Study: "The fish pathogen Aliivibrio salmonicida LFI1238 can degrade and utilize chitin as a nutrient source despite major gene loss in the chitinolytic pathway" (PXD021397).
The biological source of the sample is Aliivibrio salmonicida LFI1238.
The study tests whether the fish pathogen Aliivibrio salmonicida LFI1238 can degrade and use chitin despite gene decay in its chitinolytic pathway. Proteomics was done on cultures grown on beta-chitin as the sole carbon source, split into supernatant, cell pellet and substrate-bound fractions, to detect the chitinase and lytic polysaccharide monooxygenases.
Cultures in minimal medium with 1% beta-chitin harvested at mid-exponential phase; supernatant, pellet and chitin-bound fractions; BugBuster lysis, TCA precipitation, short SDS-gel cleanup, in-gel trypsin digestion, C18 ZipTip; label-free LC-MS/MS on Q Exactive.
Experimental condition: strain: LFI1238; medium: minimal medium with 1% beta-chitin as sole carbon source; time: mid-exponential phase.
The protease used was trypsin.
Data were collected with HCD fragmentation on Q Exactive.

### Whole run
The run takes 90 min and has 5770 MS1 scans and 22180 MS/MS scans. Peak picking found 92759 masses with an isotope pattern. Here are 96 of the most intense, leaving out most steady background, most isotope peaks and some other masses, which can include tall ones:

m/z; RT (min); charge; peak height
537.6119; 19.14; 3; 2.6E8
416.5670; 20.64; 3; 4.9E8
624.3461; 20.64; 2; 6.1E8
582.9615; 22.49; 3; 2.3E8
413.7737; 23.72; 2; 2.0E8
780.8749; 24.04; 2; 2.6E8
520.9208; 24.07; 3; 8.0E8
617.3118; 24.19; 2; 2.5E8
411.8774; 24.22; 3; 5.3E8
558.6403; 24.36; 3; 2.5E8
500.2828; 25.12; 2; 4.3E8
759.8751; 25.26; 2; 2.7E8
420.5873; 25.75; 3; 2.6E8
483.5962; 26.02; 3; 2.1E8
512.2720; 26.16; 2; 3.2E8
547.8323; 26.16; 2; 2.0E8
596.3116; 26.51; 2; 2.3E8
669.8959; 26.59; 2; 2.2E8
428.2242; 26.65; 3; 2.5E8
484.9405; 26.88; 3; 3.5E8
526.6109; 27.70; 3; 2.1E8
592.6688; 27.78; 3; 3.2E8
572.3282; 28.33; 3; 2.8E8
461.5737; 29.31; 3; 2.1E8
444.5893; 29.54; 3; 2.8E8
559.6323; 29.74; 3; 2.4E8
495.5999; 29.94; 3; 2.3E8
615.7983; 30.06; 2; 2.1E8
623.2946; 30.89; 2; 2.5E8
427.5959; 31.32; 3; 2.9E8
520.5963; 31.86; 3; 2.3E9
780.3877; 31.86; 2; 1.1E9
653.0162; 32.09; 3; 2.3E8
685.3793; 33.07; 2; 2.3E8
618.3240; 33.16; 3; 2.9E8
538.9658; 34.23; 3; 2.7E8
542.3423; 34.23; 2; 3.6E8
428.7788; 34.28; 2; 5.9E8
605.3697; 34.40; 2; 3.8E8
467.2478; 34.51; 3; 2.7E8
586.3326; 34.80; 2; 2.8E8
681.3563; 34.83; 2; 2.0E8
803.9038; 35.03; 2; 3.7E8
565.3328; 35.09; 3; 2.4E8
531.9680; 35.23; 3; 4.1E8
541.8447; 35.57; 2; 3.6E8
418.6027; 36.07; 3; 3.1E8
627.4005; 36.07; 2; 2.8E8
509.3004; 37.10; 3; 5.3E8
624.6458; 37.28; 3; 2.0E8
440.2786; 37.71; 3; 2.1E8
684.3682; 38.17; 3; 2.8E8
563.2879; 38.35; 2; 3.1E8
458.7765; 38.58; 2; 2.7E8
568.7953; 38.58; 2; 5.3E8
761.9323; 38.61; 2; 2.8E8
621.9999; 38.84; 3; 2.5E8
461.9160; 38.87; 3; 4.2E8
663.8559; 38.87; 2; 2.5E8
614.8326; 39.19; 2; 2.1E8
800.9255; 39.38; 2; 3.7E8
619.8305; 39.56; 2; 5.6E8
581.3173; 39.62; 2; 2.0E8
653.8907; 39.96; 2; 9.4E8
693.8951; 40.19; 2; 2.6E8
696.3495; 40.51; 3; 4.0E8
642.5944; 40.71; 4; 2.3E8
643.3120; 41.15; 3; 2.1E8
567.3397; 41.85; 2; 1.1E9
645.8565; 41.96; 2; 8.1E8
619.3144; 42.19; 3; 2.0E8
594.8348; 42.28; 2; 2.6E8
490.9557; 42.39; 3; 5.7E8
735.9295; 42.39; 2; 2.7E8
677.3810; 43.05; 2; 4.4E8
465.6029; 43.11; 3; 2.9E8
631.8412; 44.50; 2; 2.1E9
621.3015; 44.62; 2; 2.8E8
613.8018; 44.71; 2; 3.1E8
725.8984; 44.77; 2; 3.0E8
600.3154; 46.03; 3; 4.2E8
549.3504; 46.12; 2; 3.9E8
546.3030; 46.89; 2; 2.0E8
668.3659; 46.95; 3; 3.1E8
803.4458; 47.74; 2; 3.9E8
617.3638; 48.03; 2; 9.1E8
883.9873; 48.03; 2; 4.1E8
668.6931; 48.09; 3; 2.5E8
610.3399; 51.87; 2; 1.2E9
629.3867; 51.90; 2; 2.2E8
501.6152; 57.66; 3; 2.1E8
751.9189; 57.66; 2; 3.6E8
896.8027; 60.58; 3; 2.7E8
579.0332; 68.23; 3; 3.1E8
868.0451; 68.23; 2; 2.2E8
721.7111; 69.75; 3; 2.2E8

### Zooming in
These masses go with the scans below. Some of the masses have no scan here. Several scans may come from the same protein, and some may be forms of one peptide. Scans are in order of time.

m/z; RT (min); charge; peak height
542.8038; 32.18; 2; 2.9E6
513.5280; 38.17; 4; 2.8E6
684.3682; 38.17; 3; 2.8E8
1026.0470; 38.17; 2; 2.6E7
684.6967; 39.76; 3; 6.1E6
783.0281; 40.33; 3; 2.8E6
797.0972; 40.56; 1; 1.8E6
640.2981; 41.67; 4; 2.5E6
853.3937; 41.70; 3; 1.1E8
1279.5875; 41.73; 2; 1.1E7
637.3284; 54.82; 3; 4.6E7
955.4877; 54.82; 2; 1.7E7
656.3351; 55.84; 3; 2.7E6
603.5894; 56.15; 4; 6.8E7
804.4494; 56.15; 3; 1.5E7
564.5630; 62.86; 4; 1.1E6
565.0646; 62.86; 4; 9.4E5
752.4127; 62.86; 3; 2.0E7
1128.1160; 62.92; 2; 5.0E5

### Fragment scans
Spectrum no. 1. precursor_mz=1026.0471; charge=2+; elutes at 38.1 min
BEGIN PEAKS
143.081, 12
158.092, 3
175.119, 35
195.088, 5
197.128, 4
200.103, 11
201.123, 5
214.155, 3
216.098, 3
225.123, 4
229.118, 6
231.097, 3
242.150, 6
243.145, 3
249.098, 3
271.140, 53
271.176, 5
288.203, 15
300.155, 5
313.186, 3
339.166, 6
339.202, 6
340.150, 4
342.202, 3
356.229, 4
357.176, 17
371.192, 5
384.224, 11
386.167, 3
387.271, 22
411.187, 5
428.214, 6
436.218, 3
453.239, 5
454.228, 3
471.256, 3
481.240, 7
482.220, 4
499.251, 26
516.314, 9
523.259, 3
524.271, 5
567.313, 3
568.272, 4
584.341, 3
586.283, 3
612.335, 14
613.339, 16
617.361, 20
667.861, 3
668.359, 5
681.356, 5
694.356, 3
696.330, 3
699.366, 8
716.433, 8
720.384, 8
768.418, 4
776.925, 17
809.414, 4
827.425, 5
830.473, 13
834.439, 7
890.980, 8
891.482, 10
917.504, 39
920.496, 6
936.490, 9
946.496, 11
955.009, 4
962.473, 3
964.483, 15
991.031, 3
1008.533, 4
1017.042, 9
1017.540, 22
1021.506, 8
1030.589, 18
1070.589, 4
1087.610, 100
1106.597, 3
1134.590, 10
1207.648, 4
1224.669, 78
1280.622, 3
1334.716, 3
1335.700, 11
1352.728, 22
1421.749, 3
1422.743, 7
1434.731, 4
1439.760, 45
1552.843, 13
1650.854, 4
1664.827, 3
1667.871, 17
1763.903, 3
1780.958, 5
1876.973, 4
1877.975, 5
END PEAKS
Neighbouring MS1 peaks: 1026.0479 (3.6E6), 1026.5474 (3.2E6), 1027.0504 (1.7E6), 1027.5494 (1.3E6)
Interpretation: AAQLDLSQHGLSNVTEVLR (0.99)
Interpreted peaks:
b2	143.08
y1-NH3	158.09
y1	175.12
internal HG	195.09
internal AQ	200.10
internal LS	201.12
internal QL-CO	214.16
internal SQ	216.10
internal LD	229.12
internal TE	231.10
internal QL	242.15
a3	243.15
b3	271.14
y2-NH3	271.18
y2	288.20
internal AQL	313.19
internal LDL	342.20
a4	356.23
internal QLD	357.18
b4	384.22
y3	387.27
internal AQLD	428.21
a5	471.26
b5-H2O	481.24
b5-NH3	482.22
b5	499.25
y4	516.31
a6	584.34
b6	612.34
y5	617.36
y12-H2O++	667.86
y12-NH3++	668.36
b7-H2O	681.36
b7	699.37
y6	716.43
y13++	720.38
y14-NH3++	768.42
y14++	776.93
b8-H2O	809.41
b8	827.43
y7	830.47
y15++	834.44
y16++	890.98
y16++ iso1	891.48
y8	917.50
a9	936.49
y17-NH3++	946.50
y17++	955.01
b9	964.48
precursor-H2O++	1017.04
precursor-NH3++	1017.54
b10	1021.51
y9	1030.59
y10-NH3	1070.59
y10	1087.61
a11	1106.60
b11	1134.59
y11-NH3	1207.65
y11	1224.67
y12-H2O	1334.72
y12-NH3	1335.70
y12	1352.73
y13-H2O	1421.75
y13-NH3	1422.74
b14	1434.73
y13	1439.76
y14	1552.84
y15-NH3	1650.85
b16	1664.83
y15	1667.87
b17	1763.90
y16	1780.96
b18	1876.97
b18 iso1	1877.98

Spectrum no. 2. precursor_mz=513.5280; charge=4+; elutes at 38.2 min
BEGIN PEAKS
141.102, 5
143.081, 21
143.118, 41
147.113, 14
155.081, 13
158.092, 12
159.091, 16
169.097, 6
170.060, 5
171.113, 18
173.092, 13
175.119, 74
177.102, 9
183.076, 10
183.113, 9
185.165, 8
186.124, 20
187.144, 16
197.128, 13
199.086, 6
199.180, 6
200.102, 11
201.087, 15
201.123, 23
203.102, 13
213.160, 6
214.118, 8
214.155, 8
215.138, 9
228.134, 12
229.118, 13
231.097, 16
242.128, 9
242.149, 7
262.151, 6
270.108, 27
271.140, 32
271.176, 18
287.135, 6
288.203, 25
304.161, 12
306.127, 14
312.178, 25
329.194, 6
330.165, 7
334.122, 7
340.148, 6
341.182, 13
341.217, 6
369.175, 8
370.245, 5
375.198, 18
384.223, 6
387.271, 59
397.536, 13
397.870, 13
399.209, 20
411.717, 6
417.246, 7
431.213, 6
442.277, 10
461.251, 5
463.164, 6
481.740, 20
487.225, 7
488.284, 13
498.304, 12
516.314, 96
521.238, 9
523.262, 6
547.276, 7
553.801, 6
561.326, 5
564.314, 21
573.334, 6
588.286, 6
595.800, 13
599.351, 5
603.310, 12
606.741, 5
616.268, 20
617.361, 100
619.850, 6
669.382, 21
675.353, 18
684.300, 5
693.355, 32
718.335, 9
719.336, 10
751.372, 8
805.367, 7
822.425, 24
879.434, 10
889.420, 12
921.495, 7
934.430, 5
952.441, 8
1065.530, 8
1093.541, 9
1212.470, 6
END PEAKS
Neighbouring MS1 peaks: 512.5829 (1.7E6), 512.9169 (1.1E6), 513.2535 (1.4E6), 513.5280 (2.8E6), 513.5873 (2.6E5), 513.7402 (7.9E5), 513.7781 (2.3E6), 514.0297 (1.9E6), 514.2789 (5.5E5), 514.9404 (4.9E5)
The same neutral mass as scan 1, in a different charge state and at about the same time. The peaks in common include scan 1's b2, b3, b4, y1, y2, y3, y4 and y5.
Interpretation: AAQLDLSQHGLSNVTEVLR (0.90)
Interpreted peaks:
b2	143.08
y1-NH3	158.09
y1	175.12
b3	271.14
y2-NH3	271.18
y2	288.20
internal VTE	330.17
y3-NH3	370.25
b4	384.22
y3	387.27
y4-H2O	498.30
y4	516.31
y5-H2O	599.35
y5	617.36
Probably co-isolated: EAFPGDVFYLHSR, 3+, precursor 513.25. Ions: b2 201.09, y2 262.15, y3 399.21, y5 675.35, y6 822.43, y7 921.50, y9 1093.54

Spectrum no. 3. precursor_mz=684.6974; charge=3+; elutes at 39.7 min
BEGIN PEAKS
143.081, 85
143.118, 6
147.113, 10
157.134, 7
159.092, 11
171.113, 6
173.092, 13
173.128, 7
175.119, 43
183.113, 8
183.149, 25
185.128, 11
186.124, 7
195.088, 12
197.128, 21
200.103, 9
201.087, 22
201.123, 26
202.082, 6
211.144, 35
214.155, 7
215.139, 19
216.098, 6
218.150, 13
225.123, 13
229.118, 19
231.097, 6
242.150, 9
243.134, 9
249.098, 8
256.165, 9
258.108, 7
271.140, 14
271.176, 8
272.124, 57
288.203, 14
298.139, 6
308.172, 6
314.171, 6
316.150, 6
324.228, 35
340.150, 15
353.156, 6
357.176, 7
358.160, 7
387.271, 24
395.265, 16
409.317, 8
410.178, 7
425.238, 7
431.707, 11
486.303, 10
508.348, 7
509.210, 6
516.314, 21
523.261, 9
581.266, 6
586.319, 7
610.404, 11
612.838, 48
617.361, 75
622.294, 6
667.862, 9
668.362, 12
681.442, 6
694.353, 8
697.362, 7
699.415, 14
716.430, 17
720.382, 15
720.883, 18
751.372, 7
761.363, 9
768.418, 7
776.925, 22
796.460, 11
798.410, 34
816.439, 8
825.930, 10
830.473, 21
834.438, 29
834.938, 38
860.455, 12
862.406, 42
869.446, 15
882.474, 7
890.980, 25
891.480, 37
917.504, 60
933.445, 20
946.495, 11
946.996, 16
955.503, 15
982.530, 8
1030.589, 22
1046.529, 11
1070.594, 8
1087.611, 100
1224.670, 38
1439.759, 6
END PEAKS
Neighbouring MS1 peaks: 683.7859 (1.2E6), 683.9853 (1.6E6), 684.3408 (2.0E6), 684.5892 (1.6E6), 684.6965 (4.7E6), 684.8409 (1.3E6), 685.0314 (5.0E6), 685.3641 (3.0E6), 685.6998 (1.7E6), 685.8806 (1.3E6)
Compared with scan 2, this peptide measures about 0.99 Da heavier. Recurring here: that scan's b2, y1, y2, y3, y4 and y5. Shifted by that mass: scan 2's b3 to 272.12.
Interpretation: AAQ[Deamidated]LDLSQHGLSNVTEVLR (0.95)
Interpreted peaks:
b2	143.08
internal GL-CO	143.12
internal GL	171.11
internal AQ[Deamidated]-CO	173.09
internal LS-CO	173.13
y1	175.12
internal LS-H2O	183.11
internal HG	195.09
internal AQ[Deamidated]	201.09
internal LS	201.12
internal SN	202.08
internal Q[Deamidated]L-CO	215.14
internal SQ	216.10
internal LD	229.12
internal TE	231.10
internal Q[Deamidated]L	243.13
y2-NH3	271.18
b3	272.12
y2	288.20
internal DLS-H2O	298.14
internal HGL	308.17
internal AQ[Deamidated]L	314.17
internal DLS	316.15
internal SQH	353.16
internal Q[Deamidated]LD	358.16
y3	387.27
internal SQHG	410.18
y4	516.31
y11++	612.84
y5	617.36
y12-H2O++	667.86
y12-H2O++ iso1	668.36
y6	716.43
y13++	720.38
y13++ iso1	720.88
y14-NH3++	768.42
y14++	776.93
y15-NH3++	825.93
y7	830.47
y15++	834.44
y15++ iso1	834.94
y16-NH3++	882.47
y16++	890.98
y16++ iso1	891.48
y8	917.50
y17-H2O++	946.50
y17-NH3++	947.00
y17++	955.50
y9	1030.59
y10	1087.61
y11	1224.67
y13	1439.76

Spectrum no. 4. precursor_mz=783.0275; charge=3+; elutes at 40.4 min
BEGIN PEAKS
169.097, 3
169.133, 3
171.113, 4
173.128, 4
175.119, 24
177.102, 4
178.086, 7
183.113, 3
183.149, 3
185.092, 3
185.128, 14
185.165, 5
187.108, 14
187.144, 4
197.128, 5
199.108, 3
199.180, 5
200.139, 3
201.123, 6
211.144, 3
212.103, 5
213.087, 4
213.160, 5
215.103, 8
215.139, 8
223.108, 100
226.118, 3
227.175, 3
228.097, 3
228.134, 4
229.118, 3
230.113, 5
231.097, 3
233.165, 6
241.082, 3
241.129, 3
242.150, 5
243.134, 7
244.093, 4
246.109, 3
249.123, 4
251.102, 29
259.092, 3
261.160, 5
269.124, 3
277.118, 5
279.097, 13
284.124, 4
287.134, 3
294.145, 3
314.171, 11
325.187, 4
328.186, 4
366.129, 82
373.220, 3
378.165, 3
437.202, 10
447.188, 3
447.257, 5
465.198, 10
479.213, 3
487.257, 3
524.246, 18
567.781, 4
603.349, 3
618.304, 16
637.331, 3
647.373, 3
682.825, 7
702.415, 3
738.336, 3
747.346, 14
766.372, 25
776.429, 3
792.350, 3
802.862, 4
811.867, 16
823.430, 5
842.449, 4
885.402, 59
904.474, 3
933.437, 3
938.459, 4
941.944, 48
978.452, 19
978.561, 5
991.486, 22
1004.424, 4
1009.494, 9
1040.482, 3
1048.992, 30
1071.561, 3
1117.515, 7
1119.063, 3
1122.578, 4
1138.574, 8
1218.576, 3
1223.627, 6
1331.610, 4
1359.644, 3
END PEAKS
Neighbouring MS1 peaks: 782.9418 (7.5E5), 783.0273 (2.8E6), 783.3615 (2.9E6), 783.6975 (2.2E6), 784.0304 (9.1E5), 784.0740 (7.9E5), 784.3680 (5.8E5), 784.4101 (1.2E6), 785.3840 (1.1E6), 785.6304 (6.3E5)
Interpretation: SYDVLFEEETRPDLEGYER (0.99)
Interpreted peaks:
y1	175.12
internal PD-CO	185.09
internal VL-CO	185.17
internal DV-CO	187.11
internal DL-CO	201.12
internal PD	213.09
internal VL	213.16
internal DV	215.10
internal LE-CO	215.14
a2	223.11
internal DL	229.12
internal ET	231.10
internal LF-CO	233.17
internal EE-H2O	241.08
internal LE	243.13
internal FE-CO	249.12
b2	251.10
internal EE	259.09
internal LF	261.16
internal FE	277.12
internal YD	279.10
y2-NH3	287.13
internal DVL	328.19
b3	366.13
internal YDV	378.17
a4	437.20
b4-H2O	447.19
b4	465.20
y4	524.25
y9++	567.78
y10++	618.30
y11++	682.83
y12-H2O++	738.34
y12++	747.35
y6	766.37
y13-H2O++	802.86
y13++	811.87
y14++	885.40
y15-NH3++	933.44
y15++	941.94
y8	978.45
y16++	991.49
y17-NH3++	1040.48
y17++	1048.99
y10-NH3	1218.58

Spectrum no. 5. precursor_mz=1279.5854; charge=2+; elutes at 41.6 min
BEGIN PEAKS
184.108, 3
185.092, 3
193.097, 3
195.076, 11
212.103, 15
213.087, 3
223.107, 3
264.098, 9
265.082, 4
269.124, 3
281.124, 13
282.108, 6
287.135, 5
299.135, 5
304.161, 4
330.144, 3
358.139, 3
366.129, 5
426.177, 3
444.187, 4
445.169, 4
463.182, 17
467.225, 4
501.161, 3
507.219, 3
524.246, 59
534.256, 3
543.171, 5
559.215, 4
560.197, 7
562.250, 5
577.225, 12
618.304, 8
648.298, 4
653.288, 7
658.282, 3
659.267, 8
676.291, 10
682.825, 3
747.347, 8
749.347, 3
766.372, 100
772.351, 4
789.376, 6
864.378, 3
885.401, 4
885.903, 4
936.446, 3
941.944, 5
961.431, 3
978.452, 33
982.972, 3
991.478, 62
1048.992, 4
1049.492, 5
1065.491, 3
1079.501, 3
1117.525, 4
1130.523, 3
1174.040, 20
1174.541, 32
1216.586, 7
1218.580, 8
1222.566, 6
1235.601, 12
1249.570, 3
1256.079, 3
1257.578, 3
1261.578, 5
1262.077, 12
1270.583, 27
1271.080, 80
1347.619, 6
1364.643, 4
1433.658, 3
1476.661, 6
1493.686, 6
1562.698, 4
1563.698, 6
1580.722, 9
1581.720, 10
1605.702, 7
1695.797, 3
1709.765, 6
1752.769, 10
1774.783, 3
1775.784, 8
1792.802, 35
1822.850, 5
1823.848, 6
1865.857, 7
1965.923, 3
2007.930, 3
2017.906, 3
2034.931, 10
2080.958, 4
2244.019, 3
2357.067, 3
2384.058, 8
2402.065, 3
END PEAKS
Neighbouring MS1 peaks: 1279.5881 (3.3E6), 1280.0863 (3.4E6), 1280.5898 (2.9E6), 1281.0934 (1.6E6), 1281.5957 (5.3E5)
Relative to scan 4, this peptide measures about 211.10 Da heavier. Shared peaks include scan 4's y8, y10++, y11++, y12++, y14++, y15++, y16++ and y17++. Shifted by that mass: scan 4's b3 to 577.23 (b5 here), b4 to 676.29 (b6 here).
Interpretation: NPSYDVLFEEETRPDLEGYER (0.99)
Interpreted peaks:
a2	184.11
internal PS	185.09
b2-NH3	195.08
b2	212.10
internal PD	213.09
b3-H2O	281.12
b3-NH3	282.11
y2-NH3	287.14
b3	299.14
y2	304.16
internal SYD	366.13
b4-H2O	444.19
b4-NH3	445.17
internal PSYD	463.18
y3	467.23
y4-NH3	507.22
y4	524.25
b5-H2O	559.22
b5-NH3	560.20
internal PSYDV	562.25
b5	577.23
y10++	618.30
a6	648.30
y5	653.29
b6-H2O	658.28
b6-NH3	659.27
b6	676.29
y11++	682.83
y12++	747.35
y6-NH3	749.35
y6	766.37
b7-NH3	772.35
b7	789.38
y7-NH3	864.38
y14++	885.40
y14++ iso1	885.90
b8	936.45
y15++	941.94
y8-NH3	961.43
y8	978.45
y16-NH3++	982.97
y16++	991.48
y17++	1048.99
y17++ iso1	1049.49
b9	1065.49
y9-NH3	1117.53
y18++	1130.52
y19++	1174.04
y19++ iso1	1174.54
y10-NH3	1218.58
y20++	1222.57
y10	1235.60
precursor-H2O++	1270.58
precursor-NH3++	1271.08
y11-NH3	1347.62
y11	1364.64
y12-NH3	1476.66
y12	1493.69
b13-H2O	1562.70
b13-NH3	1563.70
b13	1580.72
b13 iso1	1581.72
y13-NH3	1605.70
y14-NH3	1752.77
b15-H2O	1774.78
b15-NH3	1775.78
b15	1792.80
y15-NH3	1865.86
b17-NH3	2017.91
b17	2034.93
b20	2384.06

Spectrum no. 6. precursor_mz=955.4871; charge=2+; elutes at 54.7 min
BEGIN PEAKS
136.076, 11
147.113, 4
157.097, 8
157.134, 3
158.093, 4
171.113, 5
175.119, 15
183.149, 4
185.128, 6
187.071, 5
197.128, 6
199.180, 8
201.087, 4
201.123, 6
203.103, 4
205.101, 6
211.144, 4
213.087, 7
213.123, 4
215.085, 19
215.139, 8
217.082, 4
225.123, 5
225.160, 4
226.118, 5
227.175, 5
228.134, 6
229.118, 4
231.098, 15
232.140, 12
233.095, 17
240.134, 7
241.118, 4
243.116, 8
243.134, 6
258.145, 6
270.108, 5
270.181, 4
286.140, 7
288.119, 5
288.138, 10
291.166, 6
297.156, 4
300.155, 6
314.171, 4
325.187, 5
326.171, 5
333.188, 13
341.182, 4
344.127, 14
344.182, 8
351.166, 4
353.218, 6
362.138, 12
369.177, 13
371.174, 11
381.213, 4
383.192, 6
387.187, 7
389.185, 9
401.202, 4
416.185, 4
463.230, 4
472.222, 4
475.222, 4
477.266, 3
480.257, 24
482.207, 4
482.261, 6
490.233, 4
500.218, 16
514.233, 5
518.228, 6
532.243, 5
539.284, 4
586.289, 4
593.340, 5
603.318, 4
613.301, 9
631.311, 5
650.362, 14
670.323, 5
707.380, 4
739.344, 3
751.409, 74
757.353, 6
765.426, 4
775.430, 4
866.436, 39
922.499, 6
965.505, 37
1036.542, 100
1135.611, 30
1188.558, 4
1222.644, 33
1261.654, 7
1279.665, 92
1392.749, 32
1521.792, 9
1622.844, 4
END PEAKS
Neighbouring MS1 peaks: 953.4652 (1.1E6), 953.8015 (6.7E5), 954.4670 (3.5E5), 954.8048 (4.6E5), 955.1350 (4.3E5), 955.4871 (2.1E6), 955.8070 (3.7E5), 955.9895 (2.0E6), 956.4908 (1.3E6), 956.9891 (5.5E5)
Interpretation: GVMTELGSVAVDTGIFTGR (0.99)
Interpreted peaks:
b2	157.10
y1-NH3	158.09
internal LG	171.11
y1	175.12
internal TE-CO	203.10
internal MT-CO	205.10
internal TE-H2O	213.09
internal MT-H2O	215.09
internal EL-CO	215.14
internal DT	217.08
internal EL-H2O	225.12
internal TE	231.10
y2	232.14
internal MT	233.10
internal LGS-H2O	240.13
internal EL	243.13
internal LGS	258.15
internal VAV	270.18
internal AVD	286.14
b3	288.14
internal ELG	300.16
internal TEL-H2O	326.17
y3	333.19
internal MTE-H2O	344.13
internal TEL	344.18
internal MTE	362.14
b4-H2O	371.17
internal ELGS	387.19
b4	389.19
internal TELG	401.20
y4-NH3	463.23
internal MTEL	475.22
y4	480.26
a5	490.23
b5-H2O	500.22
b5	518.23
y5	593.34
y12-NH3++	603.32
b6-H2O	613.30
b6	631.31
y6	650.36
b7-H2O	670.32
y7	751.41
b8-H2O	757.35
y8	866.44
y9	965.51
y10	1036.54
y11	1135.61
y12	1222.64
y13-H2O	1261.65
y13	1279.67
y14	1392.75
y15	1521.79
y16	1622.84

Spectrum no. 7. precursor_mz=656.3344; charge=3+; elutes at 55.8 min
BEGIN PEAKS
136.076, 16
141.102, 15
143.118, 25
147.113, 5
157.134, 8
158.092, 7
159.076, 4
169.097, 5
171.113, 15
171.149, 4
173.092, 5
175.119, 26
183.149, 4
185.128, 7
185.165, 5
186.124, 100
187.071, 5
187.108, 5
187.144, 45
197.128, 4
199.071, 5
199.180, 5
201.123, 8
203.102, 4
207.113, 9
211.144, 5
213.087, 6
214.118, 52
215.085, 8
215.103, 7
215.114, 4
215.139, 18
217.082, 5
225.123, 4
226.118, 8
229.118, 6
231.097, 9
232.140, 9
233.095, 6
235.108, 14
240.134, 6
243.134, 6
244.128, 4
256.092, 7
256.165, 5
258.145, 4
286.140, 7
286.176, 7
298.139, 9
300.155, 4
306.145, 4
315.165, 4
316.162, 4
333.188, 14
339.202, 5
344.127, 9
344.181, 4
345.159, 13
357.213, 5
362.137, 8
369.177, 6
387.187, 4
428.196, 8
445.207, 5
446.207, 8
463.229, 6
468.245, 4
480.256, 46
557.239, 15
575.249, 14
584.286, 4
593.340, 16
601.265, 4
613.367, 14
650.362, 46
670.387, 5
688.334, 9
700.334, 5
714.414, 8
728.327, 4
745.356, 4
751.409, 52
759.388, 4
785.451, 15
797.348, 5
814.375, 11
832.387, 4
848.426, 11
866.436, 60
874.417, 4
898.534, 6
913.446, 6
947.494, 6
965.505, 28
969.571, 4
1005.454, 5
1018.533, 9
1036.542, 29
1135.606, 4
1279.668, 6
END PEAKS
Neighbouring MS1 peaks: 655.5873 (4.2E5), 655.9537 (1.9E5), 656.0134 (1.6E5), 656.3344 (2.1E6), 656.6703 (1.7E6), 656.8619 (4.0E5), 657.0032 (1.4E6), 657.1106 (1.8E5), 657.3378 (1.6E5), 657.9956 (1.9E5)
Against scan 6, the neutral mass is about 57.02 Da heavier. Recurring here: that scan's y5, y6, y7, y8, y9, y10, y11 and y13. Moved by the same mass: that scan's b2 to 214.12, b3 to 345.16, b4 to 446.21, b5 to 575.25, b6 to 688.33.
Interpretation: [Carbamidomethyl]-GVMTELGSVAVDTGIFTGR (0.70)
Interpreted peaks:
internal LG-CO	143.12
y1-NH3	158.09
internal TG	159.08
internal SV-H2O	169.10
internal LG	171.11
y1	175.12
a2	186.12
internal SV	187.11
internal DT-H2O	199.07
internal TE-CO	203.10
internal TE-H2O	213.09
b2	214.12
internal MT-H2O	215.09
internal VD	215.10
y2-NH3	215.11
internal EL-CO	215.14
internal DT	217.08
internal EL-H2O	225.12
internal GSV-H2O	226.12
internal TE	231.10
y2	232.14
internal MT	233.10
internal LGS-H2O	240.13
internal EL	243.13
internal GSV	244.13
internal LGS	258.15
internal AVD	286.14
internal ELG	300.16
internal FTG	306.15
internal GSVA	315.17
y3-NH3	316.16
y3	333.19
internal MTE-H2O	344.13
internal TEL	344.18
b3	345.16
internal LGSV	357.21
internal MTE	362.14
internal ELGS	387.19
b4-H2O	428.20
b4	446.21
y4-NH3	463.23
y4	480.26
b5-H2O	557.24
b5	575.25
y5	593.34
y6	650.36
b6	688.33
b7	745.36
y7	751.41
b8-H2O	814.38
b8	832.39
y8-H2O	848.43
y8	866.44
b9-H2O	913.45
y9-H2O	947.49
y9	965.51
y10-H2O	1018.53
y10	1036.54
y11	1135.61
y13	1279.67

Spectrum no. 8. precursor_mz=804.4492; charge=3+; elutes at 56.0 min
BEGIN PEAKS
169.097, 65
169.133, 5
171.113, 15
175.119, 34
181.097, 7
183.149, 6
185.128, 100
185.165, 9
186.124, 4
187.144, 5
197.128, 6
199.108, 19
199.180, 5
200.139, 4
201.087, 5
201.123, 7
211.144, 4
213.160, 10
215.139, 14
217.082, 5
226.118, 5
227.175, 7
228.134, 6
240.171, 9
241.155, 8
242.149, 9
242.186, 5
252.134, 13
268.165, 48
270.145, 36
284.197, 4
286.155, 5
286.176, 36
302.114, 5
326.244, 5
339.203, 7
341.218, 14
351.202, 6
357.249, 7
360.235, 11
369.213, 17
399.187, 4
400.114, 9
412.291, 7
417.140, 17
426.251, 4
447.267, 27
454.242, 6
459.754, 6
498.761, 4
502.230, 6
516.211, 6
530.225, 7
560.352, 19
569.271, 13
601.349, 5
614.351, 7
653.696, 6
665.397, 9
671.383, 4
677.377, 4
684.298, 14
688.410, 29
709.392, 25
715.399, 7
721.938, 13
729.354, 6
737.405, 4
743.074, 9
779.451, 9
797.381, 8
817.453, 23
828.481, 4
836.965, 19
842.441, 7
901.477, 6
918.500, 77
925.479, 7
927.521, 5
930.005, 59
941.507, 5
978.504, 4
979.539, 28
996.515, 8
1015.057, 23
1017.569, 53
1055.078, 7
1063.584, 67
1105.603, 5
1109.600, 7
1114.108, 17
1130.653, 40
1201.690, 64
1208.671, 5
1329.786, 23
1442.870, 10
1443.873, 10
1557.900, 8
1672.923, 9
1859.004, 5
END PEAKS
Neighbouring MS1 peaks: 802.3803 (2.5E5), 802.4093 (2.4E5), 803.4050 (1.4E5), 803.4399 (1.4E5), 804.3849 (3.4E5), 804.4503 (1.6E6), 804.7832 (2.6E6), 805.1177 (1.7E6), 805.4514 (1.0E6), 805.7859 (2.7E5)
Interpretation: AITPAVWDDLKALVTEQLSGKR (0.99)
Interpreted peaks:
internal PA	169.10
internal AV	171.11
y1	175.12
internal TP-H2O	181.10
b2	185.13
internal LV-CO	185.17
internal GK	186.12
internal IT-CO	187.14
internal IT-H2O	197.13
internal TP	199.11
internal KA	200.14
internal VT	201.12
internal LV	213.16
internal IT	215.14
internal QL	242.15
internal LK	242.19
internal TPA-H2O	252.13
b3-H2O	268.17
internal TPA	270.15
internal ALV	284.20
internal VW	286.16
b3	286.18
internal WD	302.11
y3	360.24
internal TPAV	369.21
internal KALV	412.29
internal WDD	417.14
y4	447.27
internal PAVW	454.24
y8++	459.75
internal VWDD	516.21
internal WDDL	530.23
y5	560.35
internal PAVWD	569.27
y11++	601.35
y12++	665.40
y6-NH3	671.38
internal PAVWDD	684.30
y6	688.41
y19+++	709.39
y13++	721.94
y20+++	743.07
y14++	779.45
y7	817.45
y15++	836.97
y8-NH3	901.48
y8	918.50
y16++	930.01
y17++	979.54
y18++	1015.06
y9	1017.57
y19++	1063.58
y20-NH3++	1105.60
y20++	1114.11
y10	1130.65
y11	1201.69
y12	1329.79
y13	1442.87
y13 iso1	1443.87
y14	1557.90
y15	1672.92
y16	1859.00

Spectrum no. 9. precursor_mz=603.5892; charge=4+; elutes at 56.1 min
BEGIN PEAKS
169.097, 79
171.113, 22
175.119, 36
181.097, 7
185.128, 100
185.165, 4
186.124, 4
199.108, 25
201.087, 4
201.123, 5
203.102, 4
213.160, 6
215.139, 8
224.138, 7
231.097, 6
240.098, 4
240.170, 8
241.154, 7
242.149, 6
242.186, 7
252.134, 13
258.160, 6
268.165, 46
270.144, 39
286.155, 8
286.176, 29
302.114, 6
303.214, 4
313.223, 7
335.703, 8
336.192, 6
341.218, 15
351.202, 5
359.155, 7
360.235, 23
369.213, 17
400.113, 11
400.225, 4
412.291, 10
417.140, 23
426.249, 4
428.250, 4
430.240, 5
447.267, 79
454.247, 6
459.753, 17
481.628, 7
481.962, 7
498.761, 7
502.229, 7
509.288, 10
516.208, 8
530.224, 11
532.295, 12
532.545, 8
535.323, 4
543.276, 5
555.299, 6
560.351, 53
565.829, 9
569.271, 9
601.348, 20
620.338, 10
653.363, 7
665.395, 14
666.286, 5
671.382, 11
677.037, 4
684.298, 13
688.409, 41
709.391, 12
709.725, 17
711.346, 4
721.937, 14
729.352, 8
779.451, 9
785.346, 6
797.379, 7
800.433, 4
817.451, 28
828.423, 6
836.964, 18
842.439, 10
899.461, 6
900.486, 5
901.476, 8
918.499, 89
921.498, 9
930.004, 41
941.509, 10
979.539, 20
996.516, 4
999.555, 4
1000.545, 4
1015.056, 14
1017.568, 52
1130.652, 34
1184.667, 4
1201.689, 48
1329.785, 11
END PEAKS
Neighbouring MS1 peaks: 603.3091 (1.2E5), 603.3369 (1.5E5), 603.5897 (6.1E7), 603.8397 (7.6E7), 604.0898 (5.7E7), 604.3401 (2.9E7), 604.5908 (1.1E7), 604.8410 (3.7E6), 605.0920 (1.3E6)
Same neutral mass as scan 8, in a different charge state and at about the same time. The peaks in common include scan 8's y12++, y13++, y14++, y15++, y16++, y17++, y18++ and y19+++.
Interpretation: AITPAVWDDLKALVTEQLSGKR (0.99)
Interpreted peaks:
internal PA	169.10
internal AV	171.11
y1	175.12
internal TP-H2O	181.10
b2	185.13
internal LV-CO	185.17
internal GK	186.12
internal TP	199.11
internal VT	201.12
internal TE-CO	203.10
internal LV	213.16
internal IT	215.14
y4++	224.14
internal TE	231.10
internal QL	242.15
internal LK	242.19
internal TPA-H2O	252.13
internal VW-CO	258.16
b3-H2O	268.17
internal TPA	270.14
internal VW	286.16
b3	286.18
internal WD	302.11
y2	303.21
internal LKA	313.22
y6-H2O++	335.70
y6-NH3++	336.19
internal TEQ	359.16
y3	360.24
internal TPAV	369.21
y7-H2O++	400.23
internal KALV	412.29
internal WDD	417.14
internal DLKA	428.25
y4-NH3	430.24
y4	447.27
internal PAVW	454.25
y8++	459.75
y13+++	481.63
y13+++ iso1	481.96
y9++	509.29
internal VWDD	516.21
internal WDDL	530.22
y19++++	532.30
y19++++ iso1	532.55
b6-H2O	535.32
y5	560.35
y10++	565.83
internal PAVWD	569.27
y11++	601.35
y16+++	620.34
y17+++	653.36
y12++	665.40
y6-NH3	671.38
y18+++	677.04
internal PAVWDD	684.30
y6	688.41
y19+++	709.39
y19+++ iso1	709.73
y13++	721.94
y14++	779.45
y7-NH3	800.43
y7	817.45
y15++	836.96
y8-H2O	900.49
y8-NH3	901.48
y8	918.50
y16-NH3++	921.50
y16++	930.00
y17++	979.54
y9-H2O	999.56
y9-NH3	1000.55
y18++	1015.06
y9	1017.57
y10	1130.65
y11-NH3	1184.67
y11	1201.69
y12	1329.79

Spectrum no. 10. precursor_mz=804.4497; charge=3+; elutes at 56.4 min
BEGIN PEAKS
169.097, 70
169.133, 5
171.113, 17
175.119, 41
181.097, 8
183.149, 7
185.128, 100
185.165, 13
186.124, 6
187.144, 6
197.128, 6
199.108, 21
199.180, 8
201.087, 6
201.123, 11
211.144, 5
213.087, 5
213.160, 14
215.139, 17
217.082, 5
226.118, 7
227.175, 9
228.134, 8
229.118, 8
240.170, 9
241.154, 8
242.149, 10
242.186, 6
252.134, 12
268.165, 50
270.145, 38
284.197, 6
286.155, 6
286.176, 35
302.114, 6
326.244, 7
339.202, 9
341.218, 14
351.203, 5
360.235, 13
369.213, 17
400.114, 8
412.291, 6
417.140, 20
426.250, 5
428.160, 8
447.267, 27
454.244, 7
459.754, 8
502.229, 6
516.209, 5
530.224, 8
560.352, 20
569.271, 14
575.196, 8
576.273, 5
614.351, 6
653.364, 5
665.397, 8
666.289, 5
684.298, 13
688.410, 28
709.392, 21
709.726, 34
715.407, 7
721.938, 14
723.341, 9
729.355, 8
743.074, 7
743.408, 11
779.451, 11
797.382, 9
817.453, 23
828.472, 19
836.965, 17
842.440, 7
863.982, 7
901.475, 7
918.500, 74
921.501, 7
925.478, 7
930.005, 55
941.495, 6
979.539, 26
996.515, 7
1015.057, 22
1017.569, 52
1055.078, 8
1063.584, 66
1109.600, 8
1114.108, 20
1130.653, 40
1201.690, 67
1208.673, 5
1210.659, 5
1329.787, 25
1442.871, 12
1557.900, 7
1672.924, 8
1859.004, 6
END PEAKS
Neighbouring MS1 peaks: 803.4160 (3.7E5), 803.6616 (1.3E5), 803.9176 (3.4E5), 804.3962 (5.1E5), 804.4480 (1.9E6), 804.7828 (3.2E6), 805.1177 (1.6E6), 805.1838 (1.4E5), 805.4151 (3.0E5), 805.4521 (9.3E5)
Same neutral mass as scan 9, at another charge and at about the same time. The peaks in common include that scan's y12++, y13++, y14++, y15++, y16++, y17++, y18++ and y19+++.
Interpretation: AITPAVWDDLKALVTEQLSGKR (0.99)
Interpreted peaks:
internal PA	169.10
internal AV	171.11
y1	175.12
internal TP-H2O	181.10
b2	185.13
internal LV-CO	185.17
internal GK	186.12
internal IT-CO	187.14
internal IT-H2O	197.13
internal TP	199.11
internal VT	201.12
internal LV	213.16
internal IT	215.14
internal DL	229.12
internal QL	242.15
internal LK	242.19
internal TPA-H2O	252.13
b3-H2O	268.17
internal TPA	270.15
internal ALV	284.20
internal VW	286.16
b3	286.18
internal WD	302.11
y3	360.24
internal TPAV	369.21
internal KALV	412.29
internal WDD	417.14
y4	447.27
internal PAVW	454.24
y8++	459.75
internal VWDD	516.21
internal WDDL	530.22
y5	560.35
internal PAVWD	569.27
y12++	665.40
internal PAVWDD	684.30
y6	688.41
y19+++	709.39
y19+++ iso1	709.73
y13++	721.94
y20+++	743.07
y20+++ iso1	743.41
y14++	779.45
y7	817.45
y15++	836.97
y8-NH3	901.48
y8	918.50
y16++	930.01
y17++	979.54
y18++	1015.06
y9	1017.57
y19++	1063.58
y20++	1114.11
y10	1130.65
y11	1201.69
y12	1329.79
y13	1442.87
y14	1557.90
y15	1672.92
y16	1859.00

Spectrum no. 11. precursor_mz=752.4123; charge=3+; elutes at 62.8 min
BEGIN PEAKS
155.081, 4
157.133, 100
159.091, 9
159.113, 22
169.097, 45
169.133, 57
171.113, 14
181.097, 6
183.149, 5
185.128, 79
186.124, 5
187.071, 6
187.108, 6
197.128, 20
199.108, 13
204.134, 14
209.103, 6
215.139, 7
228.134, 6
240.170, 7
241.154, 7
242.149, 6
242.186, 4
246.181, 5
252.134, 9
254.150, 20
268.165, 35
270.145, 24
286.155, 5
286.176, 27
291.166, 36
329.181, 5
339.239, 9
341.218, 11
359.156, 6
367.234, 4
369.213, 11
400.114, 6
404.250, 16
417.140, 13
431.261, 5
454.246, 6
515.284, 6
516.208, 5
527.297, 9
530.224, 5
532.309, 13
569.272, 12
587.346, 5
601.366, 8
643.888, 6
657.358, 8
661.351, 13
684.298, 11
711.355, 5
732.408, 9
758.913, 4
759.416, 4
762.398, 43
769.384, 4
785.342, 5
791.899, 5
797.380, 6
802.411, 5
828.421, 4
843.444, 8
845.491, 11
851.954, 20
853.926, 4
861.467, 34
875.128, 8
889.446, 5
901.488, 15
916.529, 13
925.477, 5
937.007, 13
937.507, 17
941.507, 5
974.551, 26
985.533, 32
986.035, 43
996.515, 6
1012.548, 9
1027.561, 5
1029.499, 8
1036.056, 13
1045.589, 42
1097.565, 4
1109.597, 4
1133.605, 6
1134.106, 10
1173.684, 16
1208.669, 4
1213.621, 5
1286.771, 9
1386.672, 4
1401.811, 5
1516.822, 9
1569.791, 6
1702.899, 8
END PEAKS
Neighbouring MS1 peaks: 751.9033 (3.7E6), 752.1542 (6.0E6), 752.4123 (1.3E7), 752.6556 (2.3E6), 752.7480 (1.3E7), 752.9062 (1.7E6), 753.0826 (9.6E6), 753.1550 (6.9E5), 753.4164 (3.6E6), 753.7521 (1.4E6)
Compared with scan 8, this peptide measures about 156.11 Da lighter. Shared peaks include that scan's b2 and b3. Shifted by that mass: scan 8's y5 to 404.25 (y4 here), y6 to 532.31 (y5 here), y7 to 661.35 (y6 here), y8 to 762.40 (y7 here), y9 to 861.47 (y8 here).
Interpretation: AITPAVWDDLKALVTEQLSGK (0.99)
Interpreted peaks:
a2	157.13
immonium W	159.09
internal PA	169.10
internal AV	171.11
internal TP-H2O	181.10
b2	185.13
y2-H2O	186.12
y2-NH3	187.11
internal IT-H2O	197.13
internal TP	199.11
y2	204.13
internal IT	215.14
internal QL	242.15
internal LK	242.19
internal TPA-H2O	252.13
b3-H2O	268.17
internal TPA	270.15
internal VW	286.16
b3	286.18
y3	291.17
internal QLS	329.18
internal TEQ	359.16
internal TPAV	369.21
y4	404.25
internal WDD	417.14
internal PAVW	454.25
y5-NH3	515.28
internal VWDD	516.21
internal WDDL	530.22
y5	532.31
internal PAVWD	569.27
y11++	587.35
y12++	643.89
y18+++	657.36
y6	661.35
internal PAVWDD	684.30
y14++	758.91
y14++ iso1	759.42
y7	762.40
y15++	851.95
y8	861.47
y16++	901.49
y17++	937.01
y17++ iso1	937.51
y9	974.55
y18++	985.53
y18++ iso1	986.04
y19++	1036.06
y10	1045.59
y11	1173.68
y12	1286.77
y14	1516.82
y15	1702.90

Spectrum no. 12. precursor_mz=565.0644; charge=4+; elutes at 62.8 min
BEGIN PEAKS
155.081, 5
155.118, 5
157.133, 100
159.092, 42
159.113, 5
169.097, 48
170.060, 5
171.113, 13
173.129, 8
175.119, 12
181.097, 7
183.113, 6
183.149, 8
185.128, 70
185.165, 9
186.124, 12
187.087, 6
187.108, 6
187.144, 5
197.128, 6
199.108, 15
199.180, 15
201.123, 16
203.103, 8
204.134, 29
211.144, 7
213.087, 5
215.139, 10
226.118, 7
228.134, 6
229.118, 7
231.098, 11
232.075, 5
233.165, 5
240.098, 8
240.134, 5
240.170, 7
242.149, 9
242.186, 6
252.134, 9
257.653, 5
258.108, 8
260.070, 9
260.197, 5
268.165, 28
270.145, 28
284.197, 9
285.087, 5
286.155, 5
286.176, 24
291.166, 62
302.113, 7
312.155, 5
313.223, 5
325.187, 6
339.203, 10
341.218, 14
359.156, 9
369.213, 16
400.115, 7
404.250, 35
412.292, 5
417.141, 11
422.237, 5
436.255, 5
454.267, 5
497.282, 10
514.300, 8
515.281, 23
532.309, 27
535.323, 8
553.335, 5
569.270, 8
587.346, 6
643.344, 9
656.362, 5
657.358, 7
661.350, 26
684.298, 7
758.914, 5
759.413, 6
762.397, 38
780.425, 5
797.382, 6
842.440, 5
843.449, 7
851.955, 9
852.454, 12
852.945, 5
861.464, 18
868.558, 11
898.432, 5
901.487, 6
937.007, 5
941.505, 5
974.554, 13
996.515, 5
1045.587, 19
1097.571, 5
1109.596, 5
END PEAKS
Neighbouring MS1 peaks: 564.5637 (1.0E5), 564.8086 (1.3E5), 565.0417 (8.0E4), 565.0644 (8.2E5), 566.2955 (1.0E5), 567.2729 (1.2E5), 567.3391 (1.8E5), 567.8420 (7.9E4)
Interpretation: AITPAVWDDLKALVTEQLSGK as its M+2 isotope (0.99)
Interpreted peaks:
a2	157.13
immonium W	159.09
internal PA	169.10
internal AV	171.11
internal VT-CO	173.13
internal TP-H2O	181.10
internal VT-H2O	183.11
b2	185.13
y2-H2O	186.12
y2-NH3	187.11
internal IT-CO	187.14
internal IT-H2O	197.13
internal TP	199.11
internal VT	201.12
internal TE-CO	203.10
y2	204.13
internal TE-H2O	213.09
internal IT	215.14
internal DL	229.12
internal TE	231.10
internal EQ-H2O	240.10
internal QL	242.15
internal LK	242.19
internal TPA-H2O	252.13
y5-H2O++	257.65
internal EQ	258.11
b3-H2O	268.17
internal TPA	270.15
internal ALV	284.20
internal VW	286.16
b3	286.18
y3	291.17
internal WD	302.11
internal LKA	313.22
internal TEQ	359.16
internal TPAV	369.21
y4	404.25
internal KALV	412.29
internal WDD	417.14
b5-H2O	436.26
b5	454.27
y5-H2O	514.30
y5-NH3	515.28
y5	532.31
b6-H2O	535.32
b6	553.34
internal PAVWD	569.27
y11++	587.35
y6-H2O	643.34
y18+++	657.36
y6	661.35
internal PAVWDD	684.30
y14++	758.91
y14++ iso1	759.41
y7	762.40
y8-H2O	843.45
y15++	851.96
y15++ iso1	852.45
y8	861.46
y16++	901.49
y17++	937.01
y9	974.55
y10	1045.59

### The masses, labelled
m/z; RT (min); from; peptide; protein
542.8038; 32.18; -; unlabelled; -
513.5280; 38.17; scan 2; AAQLDLSQHGLSNVTEVLR; pckA
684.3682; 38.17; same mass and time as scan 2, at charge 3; AAQLDLSQHGLSNVTEVLR; pckA
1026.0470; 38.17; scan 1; AAQLDLSQHGLSNVTEVLR; pckA
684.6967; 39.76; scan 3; AAQ[Deamidated]LDLSQHGLSNVTEVLR; pckA
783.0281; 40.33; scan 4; SYDVLFEEETRPDLEGYER; pckA
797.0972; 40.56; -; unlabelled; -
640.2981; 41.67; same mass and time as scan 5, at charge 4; NPSYDVLFEEETRPDLEGYER; pckA
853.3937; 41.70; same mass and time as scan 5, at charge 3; NPSYDVLFEEETRPDLEGYER; pckA
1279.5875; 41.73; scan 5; NPSYDVLFEEETRPDLEGYER; pckA
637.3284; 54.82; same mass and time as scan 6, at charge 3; GVMTELGSVAVDTGIFTGR; pckA
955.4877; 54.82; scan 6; GVMTELGSVAVDTGIFTGR; pckA
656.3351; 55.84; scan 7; [Carbamidomethyl]-GVMTELGSVAVDTGIFTGR (uncertain); pckA, if the peptide is right
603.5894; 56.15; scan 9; AITPAVWDDLKALVTEQLSGKR; pckA
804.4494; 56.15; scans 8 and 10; AITPAVWDDLKALVTEQLSGKR; pckA
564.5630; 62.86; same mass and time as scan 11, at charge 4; AITPAVWDDLKALVTEQLSGK; pckA
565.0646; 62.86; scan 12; AITPAVWDDLKALVTEQLSGK as its M+2 isotope; pckA
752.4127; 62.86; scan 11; AITPAVWDDLKALVTEQLSGK; pckA
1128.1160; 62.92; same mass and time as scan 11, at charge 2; AITPAVWDDLKALVTEQLSGK; pckA

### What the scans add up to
- Scans 1, 2, 3, 4, 5, 6, 8, 9, 10, 11 and 12: 6 peptides of Phosphoenolpyruvate carboxykinase (ATP) (pckA, B6EGP7). These scans cover residues 9-67 and 96-117 of its 541 residues. Scan 7 may belong here too.